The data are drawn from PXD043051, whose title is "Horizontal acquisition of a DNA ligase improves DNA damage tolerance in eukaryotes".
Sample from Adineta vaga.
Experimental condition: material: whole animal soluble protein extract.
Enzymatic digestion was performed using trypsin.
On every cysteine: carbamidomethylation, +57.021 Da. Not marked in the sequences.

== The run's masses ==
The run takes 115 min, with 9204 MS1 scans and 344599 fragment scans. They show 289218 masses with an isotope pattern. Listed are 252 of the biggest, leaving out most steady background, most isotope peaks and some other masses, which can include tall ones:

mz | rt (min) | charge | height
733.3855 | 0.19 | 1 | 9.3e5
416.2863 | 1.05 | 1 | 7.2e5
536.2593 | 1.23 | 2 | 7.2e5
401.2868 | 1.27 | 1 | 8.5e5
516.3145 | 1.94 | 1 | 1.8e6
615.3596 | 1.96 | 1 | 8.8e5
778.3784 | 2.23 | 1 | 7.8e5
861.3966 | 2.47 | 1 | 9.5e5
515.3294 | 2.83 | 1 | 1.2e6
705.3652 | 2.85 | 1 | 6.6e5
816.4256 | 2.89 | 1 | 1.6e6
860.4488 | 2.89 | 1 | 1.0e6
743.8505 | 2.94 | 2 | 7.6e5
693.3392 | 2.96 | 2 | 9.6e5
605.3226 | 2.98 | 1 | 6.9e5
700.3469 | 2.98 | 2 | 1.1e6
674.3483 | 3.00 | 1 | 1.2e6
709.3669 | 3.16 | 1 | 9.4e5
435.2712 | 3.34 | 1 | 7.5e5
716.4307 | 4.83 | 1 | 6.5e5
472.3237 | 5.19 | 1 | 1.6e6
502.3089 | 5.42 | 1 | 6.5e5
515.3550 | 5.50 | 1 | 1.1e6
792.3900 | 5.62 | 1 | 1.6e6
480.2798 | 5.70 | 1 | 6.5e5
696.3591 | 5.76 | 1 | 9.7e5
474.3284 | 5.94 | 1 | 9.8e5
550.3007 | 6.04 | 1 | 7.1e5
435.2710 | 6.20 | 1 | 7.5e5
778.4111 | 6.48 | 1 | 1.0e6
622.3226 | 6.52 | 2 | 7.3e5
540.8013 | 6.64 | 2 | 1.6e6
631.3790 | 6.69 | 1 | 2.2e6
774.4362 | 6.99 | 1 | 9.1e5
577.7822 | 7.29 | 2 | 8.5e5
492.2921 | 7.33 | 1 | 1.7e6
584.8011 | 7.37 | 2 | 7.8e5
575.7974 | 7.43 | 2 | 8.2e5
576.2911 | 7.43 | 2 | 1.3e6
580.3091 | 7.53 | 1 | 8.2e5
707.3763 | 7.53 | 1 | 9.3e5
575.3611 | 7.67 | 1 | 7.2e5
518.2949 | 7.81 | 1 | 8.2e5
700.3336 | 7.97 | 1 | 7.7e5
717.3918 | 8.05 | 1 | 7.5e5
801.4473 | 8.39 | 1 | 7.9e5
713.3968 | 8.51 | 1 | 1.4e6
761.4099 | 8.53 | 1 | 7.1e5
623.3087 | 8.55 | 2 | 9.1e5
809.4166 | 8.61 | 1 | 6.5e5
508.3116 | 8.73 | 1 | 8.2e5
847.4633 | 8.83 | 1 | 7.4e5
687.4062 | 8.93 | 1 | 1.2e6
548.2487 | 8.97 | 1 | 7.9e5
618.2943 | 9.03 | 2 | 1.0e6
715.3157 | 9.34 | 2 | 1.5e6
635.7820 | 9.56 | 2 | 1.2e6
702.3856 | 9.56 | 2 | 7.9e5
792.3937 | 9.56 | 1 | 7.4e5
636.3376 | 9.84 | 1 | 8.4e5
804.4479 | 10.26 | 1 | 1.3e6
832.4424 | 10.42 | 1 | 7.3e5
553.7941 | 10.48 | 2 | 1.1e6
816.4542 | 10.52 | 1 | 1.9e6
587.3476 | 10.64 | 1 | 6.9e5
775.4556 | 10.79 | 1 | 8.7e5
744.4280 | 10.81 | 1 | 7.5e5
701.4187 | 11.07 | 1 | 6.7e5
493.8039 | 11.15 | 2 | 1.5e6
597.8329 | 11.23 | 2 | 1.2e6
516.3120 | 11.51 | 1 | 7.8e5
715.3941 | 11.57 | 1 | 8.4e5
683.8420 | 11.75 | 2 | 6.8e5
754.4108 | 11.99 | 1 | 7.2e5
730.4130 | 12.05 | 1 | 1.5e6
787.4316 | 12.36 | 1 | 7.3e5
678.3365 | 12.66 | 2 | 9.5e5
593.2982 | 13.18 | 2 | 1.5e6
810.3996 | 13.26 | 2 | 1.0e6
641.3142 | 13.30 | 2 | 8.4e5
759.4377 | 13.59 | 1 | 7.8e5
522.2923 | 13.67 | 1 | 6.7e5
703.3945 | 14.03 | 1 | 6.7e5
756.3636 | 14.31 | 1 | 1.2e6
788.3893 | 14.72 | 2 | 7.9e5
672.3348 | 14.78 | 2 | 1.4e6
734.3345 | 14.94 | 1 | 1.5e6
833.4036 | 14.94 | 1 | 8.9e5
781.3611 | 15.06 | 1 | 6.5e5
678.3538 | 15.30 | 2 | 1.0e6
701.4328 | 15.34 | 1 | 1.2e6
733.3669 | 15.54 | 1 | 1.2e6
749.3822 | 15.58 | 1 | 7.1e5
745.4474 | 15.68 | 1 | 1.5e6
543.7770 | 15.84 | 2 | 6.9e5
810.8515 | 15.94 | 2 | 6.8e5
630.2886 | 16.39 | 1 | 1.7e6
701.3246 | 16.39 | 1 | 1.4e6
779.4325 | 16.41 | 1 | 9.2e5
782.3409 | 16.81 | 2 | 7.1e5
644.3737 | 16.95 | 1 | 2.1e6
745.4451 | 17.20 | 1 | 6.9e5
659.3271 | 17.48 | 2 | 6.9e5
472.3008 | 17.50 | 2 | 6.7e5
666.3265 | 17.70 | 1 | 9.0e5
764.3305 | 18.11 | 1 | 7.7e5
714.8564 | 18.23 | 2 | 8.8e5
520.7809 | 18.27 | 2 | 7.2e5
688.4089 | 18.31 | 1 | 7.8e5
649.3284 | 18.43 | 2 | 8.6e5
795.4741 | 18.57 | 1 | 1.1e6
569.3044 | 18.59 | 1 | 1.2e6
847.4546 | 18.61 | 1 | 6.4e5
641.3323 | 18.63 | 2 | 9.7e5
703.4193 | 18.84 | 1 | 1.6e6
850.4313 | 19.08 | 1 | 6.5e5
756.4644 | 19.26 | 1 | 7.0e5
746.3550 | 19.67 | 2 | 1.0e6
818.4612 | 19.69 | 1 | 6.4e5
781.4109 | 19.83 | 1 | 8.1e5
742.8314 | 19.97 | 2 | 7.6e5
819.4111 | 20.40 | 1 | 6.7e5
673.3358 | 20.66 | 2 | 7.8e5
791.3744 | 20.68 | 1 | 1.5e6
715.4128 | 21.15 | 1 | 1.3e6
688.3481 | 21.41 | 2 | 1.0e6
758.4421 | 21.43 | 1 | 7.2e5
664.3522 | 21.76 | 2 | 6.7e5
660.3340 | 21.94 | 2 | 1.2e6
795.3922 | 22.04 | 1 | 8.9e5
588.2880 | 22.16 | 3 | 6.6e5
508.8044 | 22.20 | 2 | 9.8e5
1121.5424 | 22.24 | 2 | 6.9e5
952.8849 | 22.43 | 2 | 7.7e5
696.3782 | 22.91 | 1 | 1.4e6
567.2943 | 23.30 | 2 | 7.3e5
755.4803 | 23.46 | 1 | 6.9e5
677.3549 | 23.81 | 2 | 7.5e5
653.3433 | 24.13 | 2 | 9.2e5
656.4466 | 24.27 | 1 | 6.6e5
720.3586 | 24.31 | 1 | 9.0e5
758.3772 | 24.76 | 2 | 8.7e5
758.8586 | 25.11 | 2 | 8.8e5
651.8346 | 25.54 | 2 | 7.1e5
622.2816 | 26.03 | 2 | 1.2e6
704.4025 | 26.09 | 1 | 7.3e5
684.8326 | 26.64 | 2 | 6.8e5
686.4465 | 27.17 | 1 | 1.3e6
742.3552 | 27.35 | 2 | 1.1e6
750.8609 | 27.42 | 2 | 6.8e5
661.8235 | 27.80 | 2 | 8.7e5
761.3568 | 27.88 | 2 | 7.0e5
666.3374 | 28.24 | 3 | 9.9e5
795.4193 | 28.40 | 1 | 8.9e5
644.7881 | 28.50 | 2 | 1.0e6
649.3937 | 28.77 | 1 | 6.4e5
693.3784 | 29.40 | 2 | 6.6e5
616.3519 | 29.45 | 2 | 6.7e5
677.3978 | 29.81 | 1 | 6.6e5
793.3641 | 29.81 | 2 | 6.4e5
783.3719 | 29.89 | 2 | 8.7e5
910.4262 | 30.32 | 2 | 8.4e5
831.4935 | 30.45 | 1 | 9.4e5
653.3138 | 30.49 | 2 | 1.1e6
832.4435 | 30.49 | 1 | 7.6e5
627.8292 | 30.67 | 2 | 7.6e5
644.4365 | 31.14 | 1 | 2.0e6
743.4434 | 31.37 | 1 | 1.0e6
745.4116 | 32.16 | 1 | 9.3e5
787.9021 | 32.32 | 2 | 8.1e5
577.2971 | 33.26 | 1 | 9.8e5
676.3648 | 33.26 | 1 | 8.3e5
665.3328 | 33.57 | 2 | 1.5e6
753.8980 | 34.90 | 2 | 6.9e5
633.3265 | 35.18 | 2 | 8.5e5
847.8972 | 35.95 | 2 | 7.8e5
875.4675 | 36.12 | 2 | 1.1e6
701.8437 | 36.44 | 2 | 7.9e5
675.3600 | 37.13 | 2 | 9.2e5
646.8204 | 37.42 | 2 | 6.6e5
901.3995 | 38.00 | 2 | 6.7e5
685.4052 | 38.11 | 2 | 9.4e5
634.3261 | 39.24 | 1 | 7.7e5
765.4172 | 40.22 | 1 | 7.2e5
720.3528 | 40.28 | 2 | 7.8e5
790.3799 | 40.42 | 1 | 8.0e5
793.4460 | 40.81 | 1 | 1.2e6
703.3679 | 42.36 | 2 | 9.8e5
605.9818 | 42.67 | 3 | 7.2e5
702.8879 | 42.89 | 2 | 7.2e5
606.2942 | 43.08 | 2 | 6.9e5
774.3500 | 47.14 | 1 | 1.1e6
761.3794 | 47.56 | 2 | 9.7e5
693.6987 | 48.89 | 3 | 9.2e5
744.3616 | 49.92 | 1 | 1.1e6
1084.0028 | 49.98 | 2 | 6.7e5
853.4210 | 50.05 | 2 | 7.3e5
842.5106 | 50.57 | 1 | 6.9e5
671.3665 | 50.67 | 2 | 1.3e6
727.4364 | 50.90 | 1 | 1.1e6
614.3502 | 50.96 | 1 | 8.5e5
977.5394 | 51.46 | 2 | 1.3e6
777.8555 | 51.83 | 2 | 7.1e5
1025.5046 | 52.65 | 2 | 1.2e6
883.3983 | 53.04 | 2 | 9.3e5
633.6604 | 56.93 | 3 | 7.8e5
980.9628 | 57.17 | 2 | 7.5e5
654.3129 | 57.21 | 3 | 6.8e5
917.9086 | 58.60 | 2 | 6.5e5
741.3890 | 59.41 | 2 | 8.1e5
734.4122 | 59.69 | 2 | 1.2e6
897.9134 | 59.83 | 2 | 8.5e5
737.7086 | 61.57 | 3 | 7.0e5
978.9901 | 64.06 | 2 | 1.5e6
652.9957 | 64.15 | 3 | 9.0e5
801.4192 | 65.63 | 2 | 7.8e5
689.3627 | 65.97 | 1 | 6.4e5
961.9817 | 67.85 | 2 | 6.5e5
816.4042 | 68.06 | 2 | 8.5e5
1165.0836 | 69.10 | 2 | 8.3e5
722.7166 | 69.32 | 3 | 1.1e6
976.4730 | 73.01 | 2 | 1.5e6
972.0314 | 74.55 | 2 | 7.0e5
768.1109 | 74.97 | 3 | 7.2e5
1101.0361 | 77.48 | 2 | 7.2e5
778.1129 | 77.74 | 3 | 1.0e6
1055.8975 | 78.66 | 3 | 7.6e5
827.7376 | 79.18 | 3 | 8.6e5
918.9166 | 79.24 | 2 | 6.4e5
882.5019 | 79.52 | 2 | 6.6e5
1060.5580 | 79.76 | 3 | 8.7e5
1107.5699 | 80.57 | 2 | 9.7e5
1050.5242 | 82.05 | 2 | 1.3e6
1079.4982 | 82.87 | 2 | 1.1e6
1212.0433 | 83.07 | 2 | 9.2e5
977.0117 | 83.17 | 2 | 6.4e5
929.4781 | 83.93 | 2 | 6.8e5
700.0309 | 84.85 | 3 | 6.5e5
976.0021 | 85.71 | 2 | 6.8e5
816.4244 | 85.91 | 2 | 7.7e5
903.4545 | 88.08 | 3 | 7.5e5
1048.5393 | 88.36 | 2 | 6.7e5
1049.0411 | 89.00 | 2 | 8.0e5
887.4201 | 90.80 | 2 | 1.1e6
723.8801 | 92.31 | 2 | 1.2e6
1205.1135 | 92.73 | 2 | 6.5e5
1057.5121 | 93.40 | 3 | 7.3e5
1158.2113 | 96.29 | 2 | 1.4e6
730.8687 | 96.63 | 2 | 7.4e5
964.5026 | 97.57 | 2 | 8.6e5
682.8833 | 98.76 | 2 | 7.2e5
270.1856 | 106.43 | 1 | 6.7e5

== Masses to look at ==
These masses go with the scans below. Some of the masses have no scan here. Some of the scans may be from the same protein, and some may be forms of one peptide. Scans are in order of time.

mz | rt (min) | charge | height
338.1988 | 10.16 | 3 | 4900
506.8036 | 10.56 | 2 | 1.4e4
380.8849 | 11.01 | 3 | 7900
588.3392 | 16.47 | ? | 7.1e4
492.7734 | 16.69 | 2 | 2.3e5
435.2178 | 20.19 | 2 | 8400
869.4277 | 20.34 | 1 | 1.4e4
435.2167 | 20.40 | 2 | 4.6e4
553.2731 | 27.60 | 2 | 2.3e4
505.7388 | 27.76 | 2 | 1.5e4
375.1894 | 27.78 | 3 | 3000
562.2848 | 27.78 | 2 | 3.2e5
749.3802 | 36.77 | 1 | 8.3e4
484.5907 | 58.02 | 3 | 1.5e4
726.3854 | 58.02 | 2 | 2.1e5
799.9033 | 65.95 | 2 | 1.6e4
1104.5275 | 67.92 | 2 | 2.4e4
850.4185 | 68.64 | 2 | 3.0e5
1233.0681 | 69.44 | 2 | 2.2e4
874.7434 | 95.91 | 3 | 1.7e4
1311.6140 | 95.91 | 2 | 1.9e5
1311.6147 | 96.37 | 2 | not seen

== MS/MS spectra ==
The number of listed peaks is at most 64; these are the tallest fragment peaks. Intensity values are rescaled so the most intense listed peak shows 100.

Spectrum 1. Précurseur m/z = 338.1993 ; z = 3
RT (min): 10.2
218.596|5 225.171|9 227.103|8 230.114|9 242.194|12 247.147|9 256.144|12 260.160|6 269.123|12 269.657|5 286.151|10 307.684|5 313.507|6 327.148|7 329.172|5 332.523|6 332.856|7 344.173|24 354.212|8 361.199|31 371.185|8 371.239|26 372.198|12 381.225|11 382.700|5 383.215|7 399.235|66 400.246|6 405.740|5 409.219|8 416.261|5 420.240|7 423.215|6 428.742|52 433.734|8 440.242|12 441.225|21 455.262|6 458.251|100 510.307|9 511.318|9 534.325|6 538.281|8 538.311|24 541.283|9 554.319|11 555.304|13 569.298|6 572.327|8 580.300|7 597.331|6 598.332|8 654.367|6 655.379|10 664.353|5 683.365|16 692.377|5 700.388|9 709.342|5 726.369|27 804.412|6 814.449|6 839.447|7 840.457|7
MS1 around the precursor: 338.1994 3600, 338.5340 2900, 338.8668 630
Explained peaks: y2 +WR (361.199), y3 +P (458.251), y4++ +R (307.684), y5++ +E (372.198), y6++ +I (428.742), b3 +RIE (399.235), y2-NH3 (344.173), y3-H2O (440.242), y3-NH3 (441.225), y4-NH3 (597.331), y5-NH3 (726.369), y6-NH3 (839.447), b3-H2O (381.225), b4-NH3 (538.311), b4-NH3++ (269.657), a2 (242.194), a3 (371.239), prec-NH3+++ (332.523), ER internal (286.151), prec-NH3+++ isotope (332.856), y6-NH3 isotope (840.457)
Shortlist:
- RIERPWR - very high, 99%

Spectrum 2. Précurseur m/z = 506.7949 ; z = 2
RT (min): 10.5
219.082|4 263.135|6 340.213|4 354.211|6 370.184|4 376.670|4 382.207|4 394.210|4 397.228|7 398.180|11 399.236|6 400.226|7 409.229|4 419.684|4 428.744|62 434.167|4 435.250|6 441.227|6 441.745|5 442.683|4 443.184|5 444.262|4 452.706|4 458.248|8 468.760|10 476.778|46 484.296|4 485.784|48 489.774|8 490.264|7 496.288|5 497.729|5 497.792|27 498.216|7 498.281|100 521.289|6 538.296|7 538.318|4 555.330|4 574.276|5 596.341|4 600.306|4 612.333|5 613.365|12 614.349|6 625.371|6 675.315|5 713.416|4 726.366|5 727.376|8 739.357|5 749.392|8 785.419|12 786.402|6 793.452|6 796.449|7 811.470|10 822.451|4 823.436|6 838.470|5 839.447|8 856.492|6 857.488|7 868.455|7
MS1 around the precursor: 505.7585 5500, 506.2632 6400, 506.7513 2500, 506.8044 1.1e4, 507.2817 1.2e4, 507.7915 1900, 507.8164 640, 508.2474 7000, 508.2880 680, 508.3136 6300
The same neutral mass as scan 1, in a different charge state and at about the same time. Recurring here: scan 1's b3, y3 and y6++.
Explained peaks: y3 +PWR (458.248), y4 +R (614.349), y6 +IE (856.492), y6++ (428.744), b3 +RIE (399.236), b4 +R (555.330), b6 +PW (838.470), y3-NH3 (441.227), y4-H2O (596.341), y5-NH3 (726.366), y6-NH3 (839.447), b3-NH3 (382.207), b4-NH3 (538.318), prec-H2O++ (497.792), prec-NH3++ (498.281), IERP internal (496.288), y6 isotope (857.488)
Shortlist:
- RIERPWR - moderate, 65%

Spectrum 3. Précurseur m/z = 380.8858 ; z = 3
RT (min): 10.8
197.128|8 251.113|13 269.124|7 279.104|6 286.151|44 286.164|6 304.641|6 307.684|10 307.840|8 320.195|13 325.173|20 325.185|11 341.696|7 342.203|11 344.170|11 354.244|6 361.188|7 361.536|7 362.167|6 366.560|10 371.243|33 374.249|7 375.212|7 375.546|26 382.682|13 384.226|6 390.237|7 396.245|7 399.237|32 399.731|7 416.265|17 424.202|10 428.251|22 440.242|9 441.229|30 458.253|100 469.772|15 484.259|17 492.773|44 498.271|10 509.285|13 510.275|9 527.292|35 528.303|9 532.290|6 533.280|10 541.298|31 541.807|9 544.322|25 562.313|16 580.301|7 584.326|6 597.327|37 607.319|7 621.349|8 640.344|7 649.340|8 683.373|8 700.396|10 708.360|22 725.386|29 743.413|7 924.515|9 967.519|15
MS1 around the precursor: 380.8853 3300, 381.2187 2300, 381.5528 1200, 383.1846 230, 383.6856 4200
Explained peaks: y3 +PWR (458.253), y4++ +R (307.684), y6++ +IQ (428.251), y7++ +E (492.773), b2 +RE (286.151), b3 +I (399.237), b4 +Q (527.292), b5++ +R (342.203), y2-NH3 (344.170), y3-H2O (440.242), y3-NH3 (441.229), y4-NH3 (597.327), y5-NH3 (725.386), y7-NH3 (967.519), y7-NH3++ (484.259), b2-NH3 (269.124), b4-H2O (509.285), b4-NH3 (510.275), a3 (371.243), prec-NH3+++ (375.212)
Shortlist:
- REIQRPWR - very high, 99%

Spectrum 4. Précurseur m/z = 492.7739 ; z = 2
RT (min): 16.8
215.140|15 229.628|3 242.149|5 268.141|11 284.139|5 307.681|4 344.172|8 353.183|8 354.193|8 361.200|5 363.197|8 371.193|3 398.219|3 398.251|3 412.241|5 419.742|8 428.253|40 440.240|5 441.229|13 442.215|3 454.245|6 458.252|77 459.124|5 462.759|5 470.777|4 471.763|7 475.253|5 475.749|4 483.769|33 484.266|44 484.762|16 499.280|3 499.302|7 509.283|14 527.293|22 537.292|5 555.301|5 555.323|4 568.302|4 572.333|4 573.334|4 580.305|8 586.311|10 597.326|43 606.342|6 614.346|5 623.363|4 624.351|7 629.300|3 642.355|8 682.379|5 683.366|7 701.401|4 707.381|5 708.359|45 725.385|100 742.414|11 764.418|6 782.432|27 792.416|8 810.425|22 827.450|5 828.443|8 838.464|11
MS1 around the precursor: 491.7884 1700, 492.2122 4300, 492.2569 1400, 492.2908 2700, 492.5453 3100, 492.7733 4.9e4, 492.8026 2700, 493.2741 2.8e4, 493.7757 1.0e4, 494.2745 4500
Relative to scan 3, this peptide measures about 156.10 Da lighter. Recurring here: scan 3's y3, y4++ and y6++. Shifted by that mass: scan 3's b4 to 371.193 (b3 here).
Explained peaks: y2 +WR (361.200), y3 +P (458.252), y4++ +R (307.681), y5 +Q (742.414), y6++ +I (428.253), b3 +EIQ (371.193), b4 +R (527.293), b5 +P (624.351), b6 +W (810.425), y2-NH3 (344.172), y3-H2O (440.240), y3-NH3 (441.229), y4-NH3 (597.326), y5-NH3 (725.385), y5-NH3++ (363.197), y6-NH3 (838.464), y6-NH3++ (419.742), b3-H2O (353.183), b4-H2O (509.283), b5-H2O (606.342), b6-H2O (792.416), a2 (215.140), a4 (499.302), a6 (782.432), prec-H2O++ (483.769), prec-NH3++ (484.266), IQ internal (242.149), PW internal (284.139), IQR internal (398.251), QRPW internal (568.302)
Shortlist:
- EIQRPWR - very high, 99%

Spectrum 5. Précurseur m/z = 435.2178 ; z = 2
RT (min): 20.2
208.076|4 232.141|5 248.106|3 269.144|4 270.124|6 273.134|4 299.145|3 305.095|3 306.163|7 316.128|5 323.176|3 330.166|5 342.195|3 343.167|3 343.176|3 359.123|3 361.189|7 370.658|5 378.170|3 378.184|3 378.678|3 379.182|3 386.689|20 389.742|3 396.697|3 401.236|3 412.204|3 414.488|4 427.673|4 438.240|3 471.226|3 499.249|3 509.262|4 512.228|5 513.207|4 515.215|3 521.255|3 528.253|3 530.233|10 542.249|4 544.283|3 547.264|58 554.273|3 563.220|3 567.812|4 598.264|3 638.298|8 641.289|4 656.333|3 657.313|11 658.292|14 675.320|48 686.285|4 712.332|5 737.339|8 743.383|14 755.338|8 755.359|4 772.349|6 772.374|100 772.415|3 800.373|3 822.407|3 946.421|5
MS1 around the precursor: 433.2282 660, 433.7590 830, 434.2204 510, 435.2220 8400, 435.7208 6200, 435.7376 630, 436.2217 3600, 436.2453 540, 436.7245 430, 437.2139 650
Explained peaks: y2 +GR (232.141), y3 +E (361.189), y4 +W (547.264), y5 +Q (675.320), y6 +P (772.374), y6++ (386.689), b3 +PPQ (323.176), b5 +WE (638.298), y3-H2O (343.176), y4-NH3 (530.233), y5-H2O (657.313), y5-NH3 (658.292), y6-NH3 (755.338), y6-NH3++ (378.184), WE internal (316.128), PQWEG internal (598.264)
Shortlist:
- PPQWEGR - very high, 99%

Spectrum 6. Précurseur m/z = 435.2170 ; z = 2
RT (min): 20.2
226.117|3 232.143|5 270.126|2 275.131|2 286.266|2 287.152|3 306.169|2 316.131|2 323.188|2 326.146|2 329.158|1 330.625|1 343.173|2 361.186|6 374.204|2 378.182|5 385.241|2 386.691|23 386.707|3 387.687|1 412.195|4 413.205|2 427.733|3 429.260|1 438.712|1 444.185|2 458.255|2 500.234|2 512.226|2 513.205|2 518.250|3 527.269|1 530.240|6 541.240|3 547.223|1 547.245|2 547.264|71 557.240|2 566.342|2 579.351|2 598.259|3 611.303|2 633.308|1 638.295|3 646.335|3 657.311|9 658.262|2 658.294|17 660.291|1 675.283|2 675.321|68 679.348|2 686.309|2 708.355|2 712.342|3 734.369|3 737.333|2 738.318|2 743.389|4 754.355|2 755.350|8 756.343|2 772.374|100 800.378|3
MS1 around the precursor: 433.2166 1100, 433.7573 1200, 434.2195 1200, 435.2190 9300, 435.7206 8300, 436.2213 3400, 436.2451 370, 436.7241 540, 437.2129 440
The same precursor as scan 5 and at about the same time. Recurring here: that scan's b5, y2, y3, y4, y5, y6 and y6++.
Explained peaks: y2 +GR (232.143), y3 +E (361.186), y4 +W (547.264), y5 +Q (675.321), y6 +P (772.374), y6++ (386.691), b5 (638.295), y3-H2O (343.173), y4-NH3 (530.240), y5-H2O (657.311), y5-NH3 (658.294), y5-H2O++ (329.158), y6-H2O (754.355), y6-NH3 (755.350), y6-NH3++ (378.182), PQ internal (226.117), WE internal (316.131), PQWE internal (541.240)
Shortlist:
- PPQWEGR - very high, 99%

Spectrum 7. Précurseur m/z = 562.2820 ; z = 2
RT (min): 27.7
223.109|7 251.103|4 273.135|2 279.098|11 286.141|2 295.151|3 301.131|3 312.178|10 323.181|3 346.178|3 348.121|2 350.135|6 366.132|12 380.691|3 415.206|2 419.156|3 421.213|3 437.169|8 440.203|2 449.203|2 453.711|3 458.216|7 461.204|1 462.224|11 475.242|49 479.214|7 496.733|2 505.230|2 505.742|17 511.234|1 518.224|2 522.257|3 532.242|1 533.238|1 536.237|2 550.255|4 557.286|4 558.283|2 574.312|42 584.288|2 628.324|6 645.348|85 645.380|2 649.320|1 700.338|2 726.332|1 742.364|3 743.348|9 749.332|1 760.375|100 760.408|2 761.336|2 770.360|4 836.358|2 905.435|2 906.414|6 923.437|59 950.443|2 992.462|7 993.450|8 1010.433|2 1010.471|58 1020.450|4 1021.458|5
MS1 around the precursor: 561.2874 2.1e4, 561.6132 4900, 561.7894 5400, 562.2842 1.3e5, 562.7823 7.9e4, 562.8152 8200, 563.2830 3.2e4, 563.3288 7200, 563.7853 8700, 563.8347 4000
Explained peaks: y2 +HR (312.178), y3 +Y (475.242), y4 +V (574.312), y5 +A (645.348), y5++ (323.181), y6 +D (760.375), y6++ (380.691), y7 +Y (923.437), y7++ (462.224), y8 +S (1010.471), y8++ (505.742), b4 (479.214), b5 +A (550.255), b6 +V (649.320), y2-NH3 (295.151), y3-NH3 (458.216), y4-NH3 (557.286), y5-NH3 (628.324), y6-H2O (742.364), y6-NH3 (743.348), y7-H2O (905.435), y7-NH3 (906.414), y7-NH3++ (453.711), y8-H2O (992.462), y8-NH3 (993.450), y8-H2O++ (496.733), b3-H2O (346.178), b4-H2O (461.204), b5-H2O (532.242), a5 (522.257), SY-CO internal (223.109), SY internal (251.103), YH-CO internal (273.135), YD internal (279.098), DAV internal (286.141), YH internal (301.131), SYD-H2O internal (348.121), YDA internal (350.135), SYD internal (366.132), SYDA internal (437.169), YDAV internal (449.203)
Shortlist:
- LSYDAVYHR - very high, 99%

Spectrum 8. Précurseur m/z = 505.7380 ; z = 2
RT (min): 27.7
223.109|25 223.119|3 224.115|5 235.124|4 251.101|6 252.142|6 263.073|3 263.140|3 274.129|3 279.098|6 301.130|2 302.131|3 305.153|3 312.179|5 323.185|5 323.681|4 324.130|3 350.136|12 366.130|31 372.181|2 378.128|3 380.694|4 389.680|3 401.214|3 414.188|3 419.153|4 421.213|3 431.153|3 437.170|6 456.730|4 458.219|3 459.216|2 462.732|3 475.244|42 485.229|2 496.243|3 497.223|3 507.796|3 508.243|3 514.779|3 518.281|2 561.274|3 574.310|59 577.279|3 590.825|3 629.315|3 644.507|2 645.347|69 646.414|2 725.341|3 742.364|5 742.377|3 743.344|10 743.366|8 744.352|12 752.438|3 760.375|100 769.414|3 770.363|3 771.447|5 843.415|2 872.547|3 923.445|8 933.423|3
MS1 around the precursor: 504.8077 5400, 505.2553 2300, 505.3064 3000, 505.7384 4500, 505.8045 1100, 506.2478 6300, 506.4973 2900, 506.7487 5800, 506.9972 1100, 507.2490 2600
Relative to scan 7, this peptide measures about 113.09 Da lighter. The two peak together, so the shorter may have broken off the longer in the ion source. The peaks in common include that scan's y2, y3, y4, y5, y6, y6++ and y7. Shifted by that mass: that scan's b4 to 366.130 (b3 here), b5 to 437.170 (b4 here).
Explained peaks: y2 +HR (312.179), y3 +Y (475.244), y4 +V (574.310), y5 +A (645.347), y6 +D (760.375), y6++ (380.694), y7 +Y (923.445), b2 +SY (251.101), b3 +D (366.130), b4 +A (437.170), y3-NH3 (458.219), y6-H2O (742.364), y6-NH3 (743.344), y6-NH3++ (372.181), b4-H2O (419.153), a2 (223.109), prec-NH3++ (497.223), VY internal (263.140), YD internal (279.098), YH internal (301.130), YDA internal (350.136)
Shortlist:
- SYDAVYHR - very high, 99%

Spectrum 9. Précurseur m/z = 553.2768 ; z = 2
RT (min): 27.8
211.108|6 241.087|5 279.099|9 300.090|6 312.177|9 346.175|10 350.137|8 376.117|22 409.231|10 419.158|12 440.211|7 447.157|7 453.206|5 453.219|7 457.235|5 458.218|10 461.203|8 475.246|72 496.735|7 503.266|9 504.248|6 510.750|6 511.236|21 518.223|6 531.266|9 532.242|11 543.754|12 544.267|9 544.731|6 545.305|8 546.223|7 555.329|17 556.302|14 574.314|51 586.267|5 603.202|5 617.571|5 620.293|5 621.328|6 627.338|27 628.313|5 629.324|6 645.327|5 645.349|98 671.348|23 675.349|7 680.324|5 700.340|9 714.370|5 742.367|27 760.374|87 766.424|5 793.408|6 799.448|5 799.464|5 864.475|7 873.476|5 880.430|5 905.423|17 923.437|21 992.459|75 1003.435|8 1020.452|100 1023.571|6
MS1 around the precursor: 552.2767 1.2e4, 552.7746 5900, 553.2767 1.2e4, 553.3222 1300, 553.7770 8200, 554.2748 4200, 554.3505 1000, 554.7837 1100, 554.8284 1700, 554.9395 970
Against scan 7, this peptide measures about 18.01 Da lighter. Shared peaks include scan 7's y2, y3, y4, y5, y6 and y7. Moved by the same mass, divided by the ion's charge: that scan's b4 to 461.203, b5 to 532.242, y8 to 992.459, y8++ to 496.735.
Explained peaks: y2 +HR (312.177), y3 +Y (475.246), y4 +V (574.314), y5 +A (645.349), y6 +D (760.374), y7 +Y (923.437), y8 +S(-18.01) (992.459), y8++ (496.735), b3 +LS(-18.01)Y (346.175), b4 +D (461.203), b5 +A (532.242), y3-NH3 (458.218), y4-H2O (556.302), y5-NH3 (628.313), y6-H2O (742.367), y7-H2O (905.423), y7-H2O++ (453.219), a5 (504.248), prec-H2O++ (544.267), YD internal (279.099), YDA internal (350.137), S(-18.01)YDA internal (419.158)
Shortlist:
- LS(-18.01)YDAVYHR - low, 55%
- LSYD(-18.01)AVYHR - very low, 30%
Positional isomers that this scan does not fully resolve.

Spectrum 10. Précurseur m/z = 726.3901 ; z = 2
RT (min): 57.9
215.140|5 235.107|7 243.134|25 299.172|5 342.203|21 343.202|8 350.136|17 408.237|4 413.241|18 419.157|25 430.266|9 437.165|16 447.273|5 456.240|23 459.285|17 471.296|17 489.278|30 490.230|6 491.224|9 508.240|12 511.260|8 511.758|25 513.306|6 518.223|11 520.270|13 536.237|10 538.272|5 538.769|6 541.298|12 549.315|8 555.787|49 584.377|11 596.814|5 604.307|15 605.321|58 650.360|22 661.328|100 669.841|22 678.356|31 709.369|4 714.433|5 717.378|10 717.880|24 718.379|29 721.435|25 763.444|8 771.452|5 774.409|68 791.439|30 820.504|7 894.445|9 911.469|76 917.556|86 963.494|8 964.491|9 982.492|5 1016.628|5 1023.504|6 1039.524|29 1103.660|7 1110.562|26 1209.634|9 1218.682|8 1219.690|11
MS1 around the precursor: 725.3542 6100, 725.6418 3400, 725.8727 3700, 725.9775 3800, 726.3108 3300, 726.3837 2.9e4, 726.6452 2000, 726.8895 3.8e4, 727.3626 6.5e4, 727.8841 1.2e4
Explained peaks: y5 (661.328), y6 +L (774.409), y7 +H (911.469), y7++ (456.240), y8 +Q (1039.524), y8++ (520.270), y9 +A (1110.562), y9++ (555.787), y11++ +LD (669.841), b3 +ILD (342.203), b4 +A (413.241), b5 +Q (541.298), b6 +H (678.356), b7 +L (791.439), y7-NH3 (894.445), y8-H2O++ (511.260), y8-NH3++ (511.758), a5 (513.306), prec-H2O++ (717.378), prec-NH3++ (717.880), prec-NH3++ isotope (718.379)
Shortlist:
- ILDAQHLIDEER - high, 90%
Probable second peptide in the scan: SFDSVPVHLGPLGK, 2+, precursor 726.90. Ions: b2 (235.107), b3 (350.136), y5 (471.296), b5 (536.237), y6 (584.377), y10 (1016.628), y11 (1103.660)

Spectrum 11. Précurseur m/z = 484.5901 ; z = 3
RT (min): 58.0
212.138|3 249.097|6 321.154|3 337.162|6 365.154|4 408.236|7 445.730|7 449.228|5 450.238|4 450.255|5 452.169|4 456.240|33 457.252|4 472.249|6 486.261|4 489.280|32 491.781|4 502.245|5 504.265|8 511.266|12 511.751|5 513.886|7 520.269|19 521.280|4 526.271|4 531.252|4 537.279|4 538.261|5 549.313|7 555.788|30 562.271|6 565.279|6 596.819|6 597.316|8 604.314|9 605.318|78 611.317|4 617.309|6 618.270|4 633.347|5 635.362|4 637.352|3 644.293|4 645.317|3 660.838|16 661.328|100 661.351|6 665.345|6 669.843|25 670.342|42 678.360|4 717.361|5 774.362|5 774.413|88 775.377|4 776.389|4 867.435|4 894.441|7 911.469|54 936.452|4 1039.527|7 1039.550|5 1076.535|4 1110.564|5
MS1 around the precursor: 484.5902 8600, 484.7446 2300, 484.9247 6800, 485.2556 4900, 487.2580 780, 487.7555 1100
The same neutral mass as scan 10, in a different charge state and at about the same time. Shared peaks include that scan's y6, y7, y7++, y8, y8++, y9, y9++ and y11++.
Explained peaks: y5 (661.328), y6 +L (774.413), y7 +H (911.469), y7++ (456.240), y8 +Q (1039.527), y8++ (520.269), y9 +A (1110.564), y9++ (555.788), y11++ +LD (669.843), b6 (678.360), y5-NH3 (644.293), y7-NH3 (894.441), y8-H2O++ (511.266), y8-NH3++ (511.751), y11-H2O++ (660.838), AQHL internal (450.255)
Shortlist:
- ILDAQHLIDEER - very high, 99%

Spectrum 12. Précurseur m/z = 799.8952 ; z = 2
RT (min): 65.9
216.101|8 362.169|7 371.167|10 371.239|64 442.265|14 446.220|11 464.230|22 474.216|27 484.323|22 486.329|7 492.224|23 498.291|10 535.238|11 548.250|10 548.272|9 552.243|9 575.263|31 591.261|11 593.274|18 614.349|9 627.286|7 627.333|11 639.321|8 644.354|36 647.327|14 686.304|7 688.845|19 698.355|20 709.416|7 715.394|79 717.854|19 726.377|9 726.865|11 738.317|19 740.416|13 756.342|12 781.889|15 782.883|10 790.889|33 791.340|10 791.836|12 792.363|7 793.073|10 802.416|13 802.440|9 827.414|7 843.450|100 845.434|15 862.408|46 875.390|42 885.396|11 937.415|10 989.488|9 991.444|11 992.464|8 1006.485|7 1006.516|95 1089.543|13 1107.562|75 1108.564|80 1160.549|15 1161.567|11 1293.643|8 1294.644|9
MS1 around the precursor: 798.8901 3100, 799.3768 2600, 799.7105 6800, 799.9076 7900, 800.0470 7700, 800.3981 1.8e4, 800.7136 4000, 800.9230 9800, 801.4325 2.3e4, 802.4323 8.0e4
Explained peaks: y3 +PVR (371.239), y4 +I (484.323), y5 +C (644.354), y6 +A (715.394), y7 +Q (843.450), y8 +Y (1006.516), y9 +T (1107.562), y10 +W (1293.643), y10++ (647.327), b4 (492.224), b5 +T (593.274), b6 +Y (756.342), y5-NH3 (627.333), y8-NH3 (989.488), y9-H2O (1089.543), y11-H2O++ (688.845), y12-NH3++ (717.854), b4-H2O (474.216), b5-H2O (575.263), b6-H2O (738.317), b8-H2O (937.415), a4 (464.230), prec-H2O++ (790.889), TWTY internal (552.243), y9 isotope (1108.564), y10 isotope (1294.644)
Shortlist:
- FGTWTYQACIPVR - moderate, 70%
- FGTWTYQACLPVR - very low, 30%
The I/L forms fit the peaks equally well.

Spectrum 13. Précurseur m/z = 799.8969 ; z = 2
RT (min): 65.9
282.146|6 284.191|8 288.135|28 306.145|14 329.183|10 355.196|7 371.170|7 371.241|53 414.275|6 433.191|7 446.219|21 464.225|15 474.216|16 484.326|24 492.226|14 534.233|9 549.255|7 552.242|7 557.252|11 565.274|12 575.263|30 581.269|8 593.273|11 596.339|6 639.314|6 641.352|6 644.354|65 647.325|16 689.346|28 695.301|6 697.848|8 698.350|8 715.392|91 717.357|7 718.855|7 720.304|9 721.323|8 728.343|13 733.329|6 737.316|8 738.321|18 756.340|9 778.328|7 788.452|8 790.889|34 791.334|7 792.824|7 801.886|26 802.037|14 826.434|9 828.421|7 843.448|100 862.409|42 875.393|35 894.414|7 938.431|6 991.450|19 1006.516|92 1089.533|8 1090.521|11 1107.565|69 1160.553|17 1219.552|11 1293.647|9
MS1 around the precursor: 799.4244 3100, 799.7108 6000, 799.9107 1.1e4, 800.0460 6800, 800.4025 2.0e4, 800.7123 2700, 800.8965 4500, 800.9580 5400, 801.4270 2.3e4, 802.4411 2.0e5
Explained peaks: y3 +PVR (371.241), y4 +I (484.326), y5 +C (644.354), y6 +A (715.392), y7 +Q (843.448), y8 +Y (1006.516), y9 +T (1107.565), y10 +W (1293.647), y10++ (647.325), y11++ +T (697.848), b3 +FGT (306.145), b4 +W (492.226), b5 +T (593.273), b6 +Y (756.340), y7-NH3 (826.434), y12-H2O++ (717.357), b3-H2O (288.135), b4-H2O (474.216), b5-H2O (575.263), b6-H2O (738.321), a5 (565.274), a6 (728.343), prec-H2O++ (790.889), y11++ isotope (698.350)
Shortlist:
- FGTWTYQACIPVR - moderate, 70%
- FGTWTYQACLPVR - very low, 30%
The I/L forms fit the peaks equally well.

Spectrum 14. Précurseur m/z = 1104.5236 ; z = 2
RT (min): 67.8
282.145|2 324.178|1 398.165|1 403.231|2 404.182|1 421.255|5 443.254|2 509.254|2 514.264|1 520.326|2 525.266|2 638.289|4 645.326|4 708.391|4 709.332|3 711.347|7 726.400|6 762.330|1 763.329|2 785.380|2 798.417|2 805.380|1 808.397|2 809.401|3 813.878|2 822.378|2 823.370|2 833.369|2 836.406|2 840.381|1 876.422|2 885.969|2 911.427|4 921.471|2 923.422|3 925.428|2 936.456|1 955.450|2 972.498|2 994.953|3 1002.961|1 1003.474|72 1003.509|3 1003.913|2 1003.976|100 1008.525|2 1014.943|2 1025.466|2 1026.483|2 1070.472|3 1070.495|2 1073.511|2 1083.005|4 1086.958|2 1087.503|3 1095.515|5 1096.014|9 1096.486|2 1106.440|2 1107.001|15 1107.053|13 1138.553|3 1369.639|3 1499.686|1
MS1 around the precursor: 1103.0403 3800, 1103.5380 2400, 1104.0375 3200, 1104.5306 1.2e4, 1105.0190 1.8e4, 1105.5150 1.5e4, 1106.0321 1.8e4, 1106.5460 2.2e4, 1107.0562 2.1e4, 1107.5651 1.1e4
Explained peaks: y3 +QQK (403.231), y5 +NQ (645.326), y6 +Y (808.397), y7 +D (923.422), y8 +F (1070.495), y16++ (1003.474), b5 (525.266), b6 +W (711.347), b7 +E (840.381), b8 +A (911.427), b9 +N (1025.466), b10 +I (1138.553), y4-NH3 (514.264), y16-NH3++ (994.953), b3-H2O (282.145), b7-H2O (822.378), b7-NH3 (823.370), prec-H2O++ (1095.515), prec-NH3++ (1096.014), PPQW internal (509.254), PPQWE internal (638.289), PPQWEA internal (709.332), y16++ isotope (1003.976)
Shortlist:
- TTPPQWEANIFDYNQQQK - very high, 99%

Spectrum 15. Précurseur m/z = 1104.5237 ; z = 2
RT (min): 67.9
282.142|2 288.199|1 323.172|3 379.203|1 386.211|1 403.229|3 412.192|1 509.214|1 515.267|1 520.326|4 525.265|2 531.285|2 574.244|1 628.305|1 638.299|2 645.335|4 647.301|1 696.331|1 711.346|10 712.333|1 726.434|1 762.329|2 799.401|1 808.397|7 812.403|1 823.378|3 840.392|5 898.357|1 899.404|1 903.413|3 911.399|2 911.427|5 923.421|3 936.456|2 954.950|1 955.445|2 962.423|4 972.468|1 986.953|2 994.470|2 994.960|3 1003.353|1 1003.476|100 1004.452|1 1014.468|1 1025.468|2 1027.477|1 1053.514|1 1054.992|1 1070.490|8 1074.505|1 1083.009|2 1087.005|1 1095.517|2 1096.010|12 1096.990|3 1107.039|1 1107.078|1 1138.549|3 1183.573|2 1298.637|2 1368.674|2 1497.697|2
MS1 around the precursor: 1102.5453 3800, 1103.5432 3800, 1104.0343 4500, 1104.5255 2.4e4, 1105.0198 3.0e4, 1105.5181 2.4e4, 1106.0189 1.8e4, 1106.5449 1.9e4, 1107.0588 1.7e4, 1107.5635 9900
The same precursor as scan 14 and at about the same time. Recurring here: that scan's b9, b10, y3, y5, y6, y7, y8 and y16++.
Explained peaks: y3 +QQK (403.229), y4 +Q (531.285), y5 +N (645.335), y6 +Y (808.397), y7 +D (923.421), y8 +F (1070.490), y9 +I (1183.573), y11 +AN (1368.674), y12 +E (1497.697), y15++ +PQW (954.950), y16++ +P (1003.476), b5 (525.265), b6 +W (711.346), b7 +E (840.392), b8 +A (911.427), b9 +N (1025.468), b10 +I (1138.549), y5-NH3 (628.305), y16-H2O++ (994.470), y16-NH3++ (994.960), b3-H2O (282.142), b4-H2O (379.203), prec-H2O++ (1095.517), prec-NH3++ (1096.010), PPQ internal (323.172), y15++ isotope (955.445)
Shortlist:
- TTPPQWEANIFDYNQQQK - very high, 99%

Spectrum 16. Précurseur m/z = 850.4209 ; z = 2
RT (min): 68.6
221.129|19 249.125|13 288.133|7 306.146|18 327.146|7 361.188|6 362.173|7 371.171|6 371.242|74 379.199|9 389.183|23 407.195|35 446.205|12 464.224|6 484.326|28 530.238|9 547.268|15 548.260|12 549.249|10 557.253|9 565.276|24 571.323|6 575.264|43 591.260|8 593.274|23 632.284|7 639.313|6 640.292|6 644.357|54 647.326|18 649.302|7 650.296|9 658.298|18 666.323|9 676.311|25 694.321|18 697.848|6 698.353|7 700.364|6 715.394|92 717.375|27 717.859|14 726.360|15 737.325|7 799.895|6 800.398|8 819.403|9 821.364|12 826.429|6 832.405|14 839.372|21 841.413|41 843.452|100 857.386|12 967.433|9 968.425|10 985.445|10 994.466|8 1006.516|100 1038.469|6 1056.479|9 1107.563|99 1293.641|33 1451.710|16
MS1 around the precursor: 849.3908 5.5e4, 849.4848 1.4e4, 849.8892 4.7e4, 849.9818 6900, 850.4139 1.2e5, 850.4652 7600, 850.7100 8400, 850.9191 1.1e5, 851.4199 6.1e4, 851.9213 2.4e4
Explained peaks: y3 +PVR (371.242), y4 +I (484.326), y5 +C (644.357), y6 +A (715.394), y7 +Q (843.452), y8 +Y (1006.516), y9 +T (1107.563), y10 +W (1293.641), y10++ (647.326), y11++ +T (697.848), y12 +G (1451.710), y12++ (726.360), y13++ +F (799.895), b2 +TF (249.125), b3 +G (306.146), b4 +T (407.195), b5 +W (593.274), b6 +T (694.321), b7 +Y (857.386), b8 +Q (985.445), b9 +A (1056.479), y7-NH3 (826.429), b3-H2O (288.133), b4-H2O (389.183), b5-H2O (575.264), b6-H2O (676.311), b7-H2O (839.372), b8-H2O (967.433), b8-NH3 (968.425), b9-H2O (1038.469), a2 (221.129), a4 (379.199), a5 (565.276), a6 (666.323), prec-H2O++ (841.413), GTWT internal (446.205), y11++ isotope (698.353), y13++ isotope (800.398)
Shortlist:
- TFGTWTYQACIPVR - moderate, 80%
- TFGTWTYQACLPVR - very low, 15%
The I/L forms fit the peaks equally well.

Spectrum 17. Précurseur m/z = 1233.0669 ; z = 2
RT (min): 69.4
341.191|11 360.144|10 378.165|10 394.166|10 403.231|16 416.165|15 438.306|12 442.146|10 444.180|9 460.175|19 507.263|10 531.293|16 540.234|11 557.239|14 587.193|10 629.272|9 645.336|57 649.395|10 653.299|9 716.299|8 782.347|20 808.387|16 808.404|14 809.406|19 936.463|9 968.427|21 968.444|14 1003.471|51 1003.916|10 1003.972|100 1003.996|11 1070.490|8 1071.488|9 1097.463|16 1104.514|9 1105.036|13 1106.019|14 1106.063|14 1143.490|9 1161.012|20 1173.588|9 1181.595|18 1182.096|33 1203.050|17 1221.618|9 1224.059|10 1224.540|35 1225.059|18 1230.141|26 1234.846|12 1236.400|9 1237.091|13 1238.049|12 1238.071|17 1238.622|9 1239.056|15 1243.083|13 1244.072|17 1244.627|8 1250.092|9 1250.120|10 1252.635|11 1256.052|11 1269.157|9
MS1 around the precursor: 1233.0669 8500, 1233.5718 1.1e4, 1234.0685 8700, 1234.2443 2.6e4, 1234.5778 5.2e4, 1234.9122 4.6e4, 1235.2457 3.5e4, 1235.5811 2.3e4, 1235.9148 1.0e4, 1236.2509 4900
Relative to scan 15, this peptide measures about 257.09 Da heavier. The peaks in common include that scan's y3, y4, y5, y6, y8 and y16++. Moved by the same mass: that scan's b5 to 782.347 (b7 here), b6 to 968.427 (b8 here), b7 to 1097.463 (b9 here).
Explained peaks: y3 +QQK (403.231), y4 +Q (531.293), y5 +N (645.336), y6 +Y (808.387), y8 +FD (1070.490), y16++ (1003.471), y18++ +TT (1104.514), b5 (557.239), b7 +PQ (782.347), b8 +W (968.427), b9 +E (1097.463), prec-H2O++ (1224.059), prec-NH3++ (1224.540), y16++ isotope (1003.972), y8 isotope (1071.488)
Shortlist:
- PCTTPPQWEANIFDYNQQQK - very high, 99%

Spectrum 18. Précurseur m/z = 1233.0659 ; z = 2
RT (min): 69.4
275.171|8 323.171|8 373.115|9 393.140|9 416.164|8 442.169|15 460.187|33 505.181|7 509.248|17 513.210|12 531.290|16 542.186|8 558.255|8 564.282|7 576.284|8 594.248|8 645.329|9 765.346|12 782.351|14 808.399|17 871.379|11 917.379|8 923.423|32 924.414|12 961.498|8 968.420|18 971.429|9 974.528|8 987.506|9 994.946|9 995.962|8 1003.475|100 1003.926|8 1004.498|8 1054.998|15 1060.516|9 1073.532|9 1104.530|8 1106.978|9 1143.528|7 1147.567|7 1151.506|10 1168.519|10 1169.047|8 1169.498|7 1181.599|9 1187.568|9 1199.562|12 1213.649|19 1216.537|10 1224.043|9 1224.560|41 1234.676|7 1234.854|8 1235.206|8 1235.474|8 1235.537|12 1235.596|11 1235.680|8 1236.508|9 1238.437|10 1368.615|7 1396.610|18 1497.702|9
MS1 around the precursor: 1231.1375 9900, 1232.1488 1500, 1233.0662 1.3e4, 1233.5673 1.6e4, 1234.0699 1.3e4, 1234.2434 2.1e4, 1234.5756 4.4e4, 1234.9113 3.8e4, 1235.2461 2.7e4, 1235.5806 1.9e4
The same precursor as scan 17 and at about the same time. Shared peaks include scan 17's b7, b8, y4, y5, y6, y16++ and y18++.
Explained peaks: y2 +QK (275.171), y4 +QQ (531.290), y5 +N (645.329), y6 +Y (808.399), y7 +D (923.423), y12 (1497.702), y16++ (1003.475), y18++ +TT (1104.530), b4 (460.187), b7 +PPQ (782.351), b8 +W (968.420), b10 +EA (1168.519), y16-NH3++ (994.946), b4-H2O (442.169), prec-H2O++ (1224.043), prec-NH3++ (1224.560), PPQ internal (323.171), DYN internal (393.140), PPQW internal (509.248)
Shortlist:
- PCTTPPQWEANIFDYNQQQK - very high, 99%

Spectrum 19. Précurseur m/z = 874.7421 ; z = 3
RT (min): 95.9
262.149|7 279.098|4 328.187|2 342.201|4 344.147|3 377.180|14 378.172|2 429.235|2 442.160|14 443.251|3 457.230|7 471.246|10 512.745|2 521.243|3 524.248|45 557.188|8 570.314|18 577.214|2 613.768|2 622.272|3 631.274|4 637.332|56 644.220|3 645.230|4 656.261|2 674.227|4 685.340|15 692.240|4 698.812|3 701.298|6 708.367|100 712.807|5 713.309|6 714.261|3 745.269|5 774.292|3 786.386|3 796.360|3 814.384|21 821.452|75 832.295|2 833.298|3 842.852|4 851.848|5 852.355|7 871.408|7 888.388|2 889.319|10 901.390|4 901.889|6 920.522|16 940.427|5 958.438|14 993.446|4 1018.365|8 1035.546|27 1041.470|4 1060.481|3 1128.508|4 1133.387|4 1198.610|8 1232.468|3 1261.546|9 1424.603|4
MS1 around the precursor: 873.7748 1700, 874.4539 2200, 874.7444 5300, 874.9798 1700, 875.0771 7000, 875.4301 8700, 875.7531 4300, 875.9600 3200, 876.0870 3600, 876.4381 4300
Explained peaks: y2 +SR (262.149), y3 +D (377.180), y4 +F (524.248), y5 +L (637.332), b3 +IVD (328.187), b4 +E (457.230), b5 +I (570.314), b6 +D (685.340), b7 +E (814.384), b8 +G (871.408), b9 +S (958.438), b9-H2O (940.427), b10-H2O (1041.470), a4 (429.235), a7 (786.386), VDE internal (344.147), DYY internal (442.160), DYYD internal (557.188)
Shortlist:
- IVDEIDEGSTADYYDVLSLFDSR - very high, 99%

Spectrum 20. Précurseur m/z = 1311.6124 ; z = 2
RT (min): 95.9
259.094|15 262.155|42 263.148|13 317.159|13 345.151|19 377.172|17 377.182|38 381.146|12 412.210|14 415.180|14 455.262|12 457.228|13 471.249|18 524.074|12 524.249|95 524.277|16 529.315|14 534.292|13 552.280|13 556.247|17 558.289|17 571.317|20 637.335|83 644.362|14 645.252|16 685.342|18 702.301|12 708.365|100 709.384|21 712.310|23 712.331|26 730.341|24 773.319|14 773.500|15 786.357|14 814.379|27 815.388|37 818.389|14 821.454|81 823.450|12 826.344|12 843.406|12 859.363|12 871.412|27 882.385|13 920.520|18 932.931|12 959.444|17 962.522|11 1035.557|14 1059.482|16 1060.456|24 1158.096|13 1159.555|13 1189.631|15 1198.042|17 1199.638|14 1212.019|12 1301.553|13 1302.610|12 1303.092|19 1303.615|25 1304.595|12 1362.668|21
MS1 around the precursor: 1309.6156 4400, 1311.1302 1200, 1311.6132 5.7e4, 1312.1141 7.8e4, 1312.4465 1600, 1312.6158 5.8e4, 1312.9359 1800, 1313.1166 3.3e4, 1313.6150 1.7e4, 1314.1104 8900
Same neutral mass as scan 19, in a different charge state and at about the same time. Shared peaks include scan 19's b4, b6, b7, b8, y2, y3, y4 and y5.
Explained peaks: y2 +SR (262.155), y3 +D (377.182), y4 +F (524.249), y5 +L (637.335), b4 (457.228), b6 +ID (685.342), b7 +E (814.379), b8 +G (871.412), b10 +ST (1059.482), prec-H2O++ (1302.610), prec-NH3++ (1303.092)
Shortlist:
- IVDEIDEGSTADYYDVLSLFDSR - high, 90%

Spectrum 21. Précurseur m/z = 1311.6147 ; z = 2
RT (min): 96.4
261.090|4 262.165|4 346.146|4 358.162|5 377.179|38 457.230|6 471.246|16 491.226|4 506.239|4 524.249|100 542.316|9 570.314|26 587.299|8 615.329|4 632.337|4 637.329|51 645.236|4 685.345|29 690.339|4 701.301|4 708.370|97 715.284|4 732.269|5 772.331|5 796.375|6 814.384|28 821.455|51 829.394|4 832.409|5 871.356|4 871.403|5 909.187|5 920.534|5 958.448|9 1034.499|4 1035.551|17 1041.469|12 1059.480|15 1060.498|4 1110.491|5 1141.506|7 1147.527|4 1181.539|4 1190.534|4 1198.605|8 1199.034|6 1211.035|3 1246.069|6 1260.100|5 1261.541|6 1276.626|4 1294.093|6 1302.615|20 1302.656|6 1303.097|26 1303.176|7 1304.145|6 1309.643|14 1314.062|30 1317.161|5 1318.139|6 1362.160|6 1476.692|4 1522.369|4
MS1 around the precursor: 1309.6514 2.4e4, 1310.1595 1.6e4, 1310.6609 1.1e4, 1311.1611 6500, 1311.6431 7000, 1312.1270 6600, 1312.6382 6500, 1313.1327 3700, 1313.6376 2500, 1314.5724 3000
The same precursor as scan 20 and at about the same time. The peaks in common include that scan's b4, b6, b7, b8, b10, y3, y4 and y5.
Explained peaks: y3 +DSR (377.179), y4 +F (524.249), y5 +L (637.329), b4 (457.230), b5 +I (570.314), b6 +D (685.345), b7 +E (814.384), b8 +G (871.403), b9 +S (958.448), b10 +T (1059.480), y4-H2O (506.239), y9-NH3 (1034.499), y22-H2O++ (1246.069), b7-H2O (796.375), b10-H2O (1041.469), a5 (542.316), prec-H2O++ (1302.615), prec-NH3++ (1303.097), DEI internal (358.162)
Shortlist:
- IVDEIDEGSTADYYDVLSLFDSR - high, 90%

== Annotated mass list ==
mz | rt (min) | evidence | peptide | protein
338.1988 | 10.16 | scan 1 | RIERPWR | Mammalian ependymin-related protein 1 (A0A815IGI8)
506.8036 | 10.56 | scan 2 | RIERPWR (uncertain) | Mammalian ependymin-related protein 1 (A0A815IGI8), if the peptide is right
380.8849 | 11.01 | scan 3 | REIQRPWR | Mammalian ependymin-related protein 1 (A0A815IGI8)
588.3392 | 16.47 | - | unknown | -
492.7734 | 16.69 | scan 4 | EIQRPWR | Mammalian ependymin-related protein 1 (A0A815IGI8)
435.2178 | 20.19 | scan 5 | PPQWEGR | Mammalian ependymin-related protein 1 (A0A815IGI8)
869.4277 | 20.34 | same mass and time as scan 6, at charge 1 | PPQWEGR | Mammalian ependymin-related protein 1 (A0A815IGI8)
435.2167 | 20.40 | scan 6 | PPQWEGR | Mammalian ependymin-related protein 1 (A0A815IGI8)
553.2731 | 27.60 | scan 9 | LS(-18.01)YDAVYHR (site uncertain) | Mammalian ependymin-related protein 1 (A0A815IGI8)
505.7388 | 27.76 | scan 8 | SYDAVYHR | Mammalian ependymin-related protein 1 (A0A815IGI8)
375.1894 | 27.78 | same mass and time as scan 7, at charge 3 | LSYDAVYHR | Mammalian ependymin-related protein 1 (A0A815IGI8)
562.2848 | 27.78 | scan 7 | LSYDAVYHR | Mammalian ependymin-related protein 1 (A0A815IGI8)
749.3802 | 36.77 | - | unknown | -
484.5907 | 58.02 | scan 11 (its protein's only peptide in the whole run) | ILDAQHLIDEER | Amino acid permease/ SLC12A domain-containing protein (A0A813LZY8) (rests on one peptide)
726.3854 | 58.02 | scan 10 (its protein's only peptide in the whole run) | ILDAQHLIDEER | Amino acid permease/ SLC12A domain-containing protein (A0A813LZY8) (rests on one peptide)
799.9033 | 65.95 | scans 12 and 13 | FGTWTYQACIPVR (I or L uncertain) | Mammalian ependymin-related protein 1 (A0A815IGI8)
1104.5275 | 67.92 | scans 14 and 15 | TTPPQWEANIFDYNQQQK | a variant or close relative of Mammalian ependymin-related protein 1 (A0A815IGI8)
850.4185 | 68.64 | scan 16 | TFGTWTYQACIPVR (I or L uncertain) | Mammalian ependymin-related protein 1 (A0A815IGI8)
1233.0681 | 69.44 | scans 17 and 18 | PCTTPPQWEANIFDYNQQQK | a variant or close relative of Mammalian ependymin-related protein 1 (A0A815IGI8)
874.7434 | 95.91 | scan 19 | IVDEIDEGSTADYYDVLSLFDSR | a variant or close relative of Mammalian ependymin-related protein 1 (A0A815IGI8)
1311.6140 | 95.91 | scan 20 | IVDEIDEGSTADYYDVLSLFDSR | a variant or close relative of Mammalian ependymin-related protein 1 (A0A815IGI8)
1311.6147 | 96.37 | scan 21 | IVDEIDEGSTADYYDVLSLFDSR | a variant or close relative of Mammalian ependymin-related protein 1 (A0A815IGI8)

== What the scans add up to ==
- Scans 1, 3, 4, 5, 6, 7, 8, 9, 12, 13, 14, 15, 16, 17, 18, 19, 20 and 21: 11 peptides of Mammalian ependymin-related protein 1 (EDS130_LOCUS34206, A0A815IGI8, Adineta ricciae) or of its close relatives. Scan 2 may belong here too.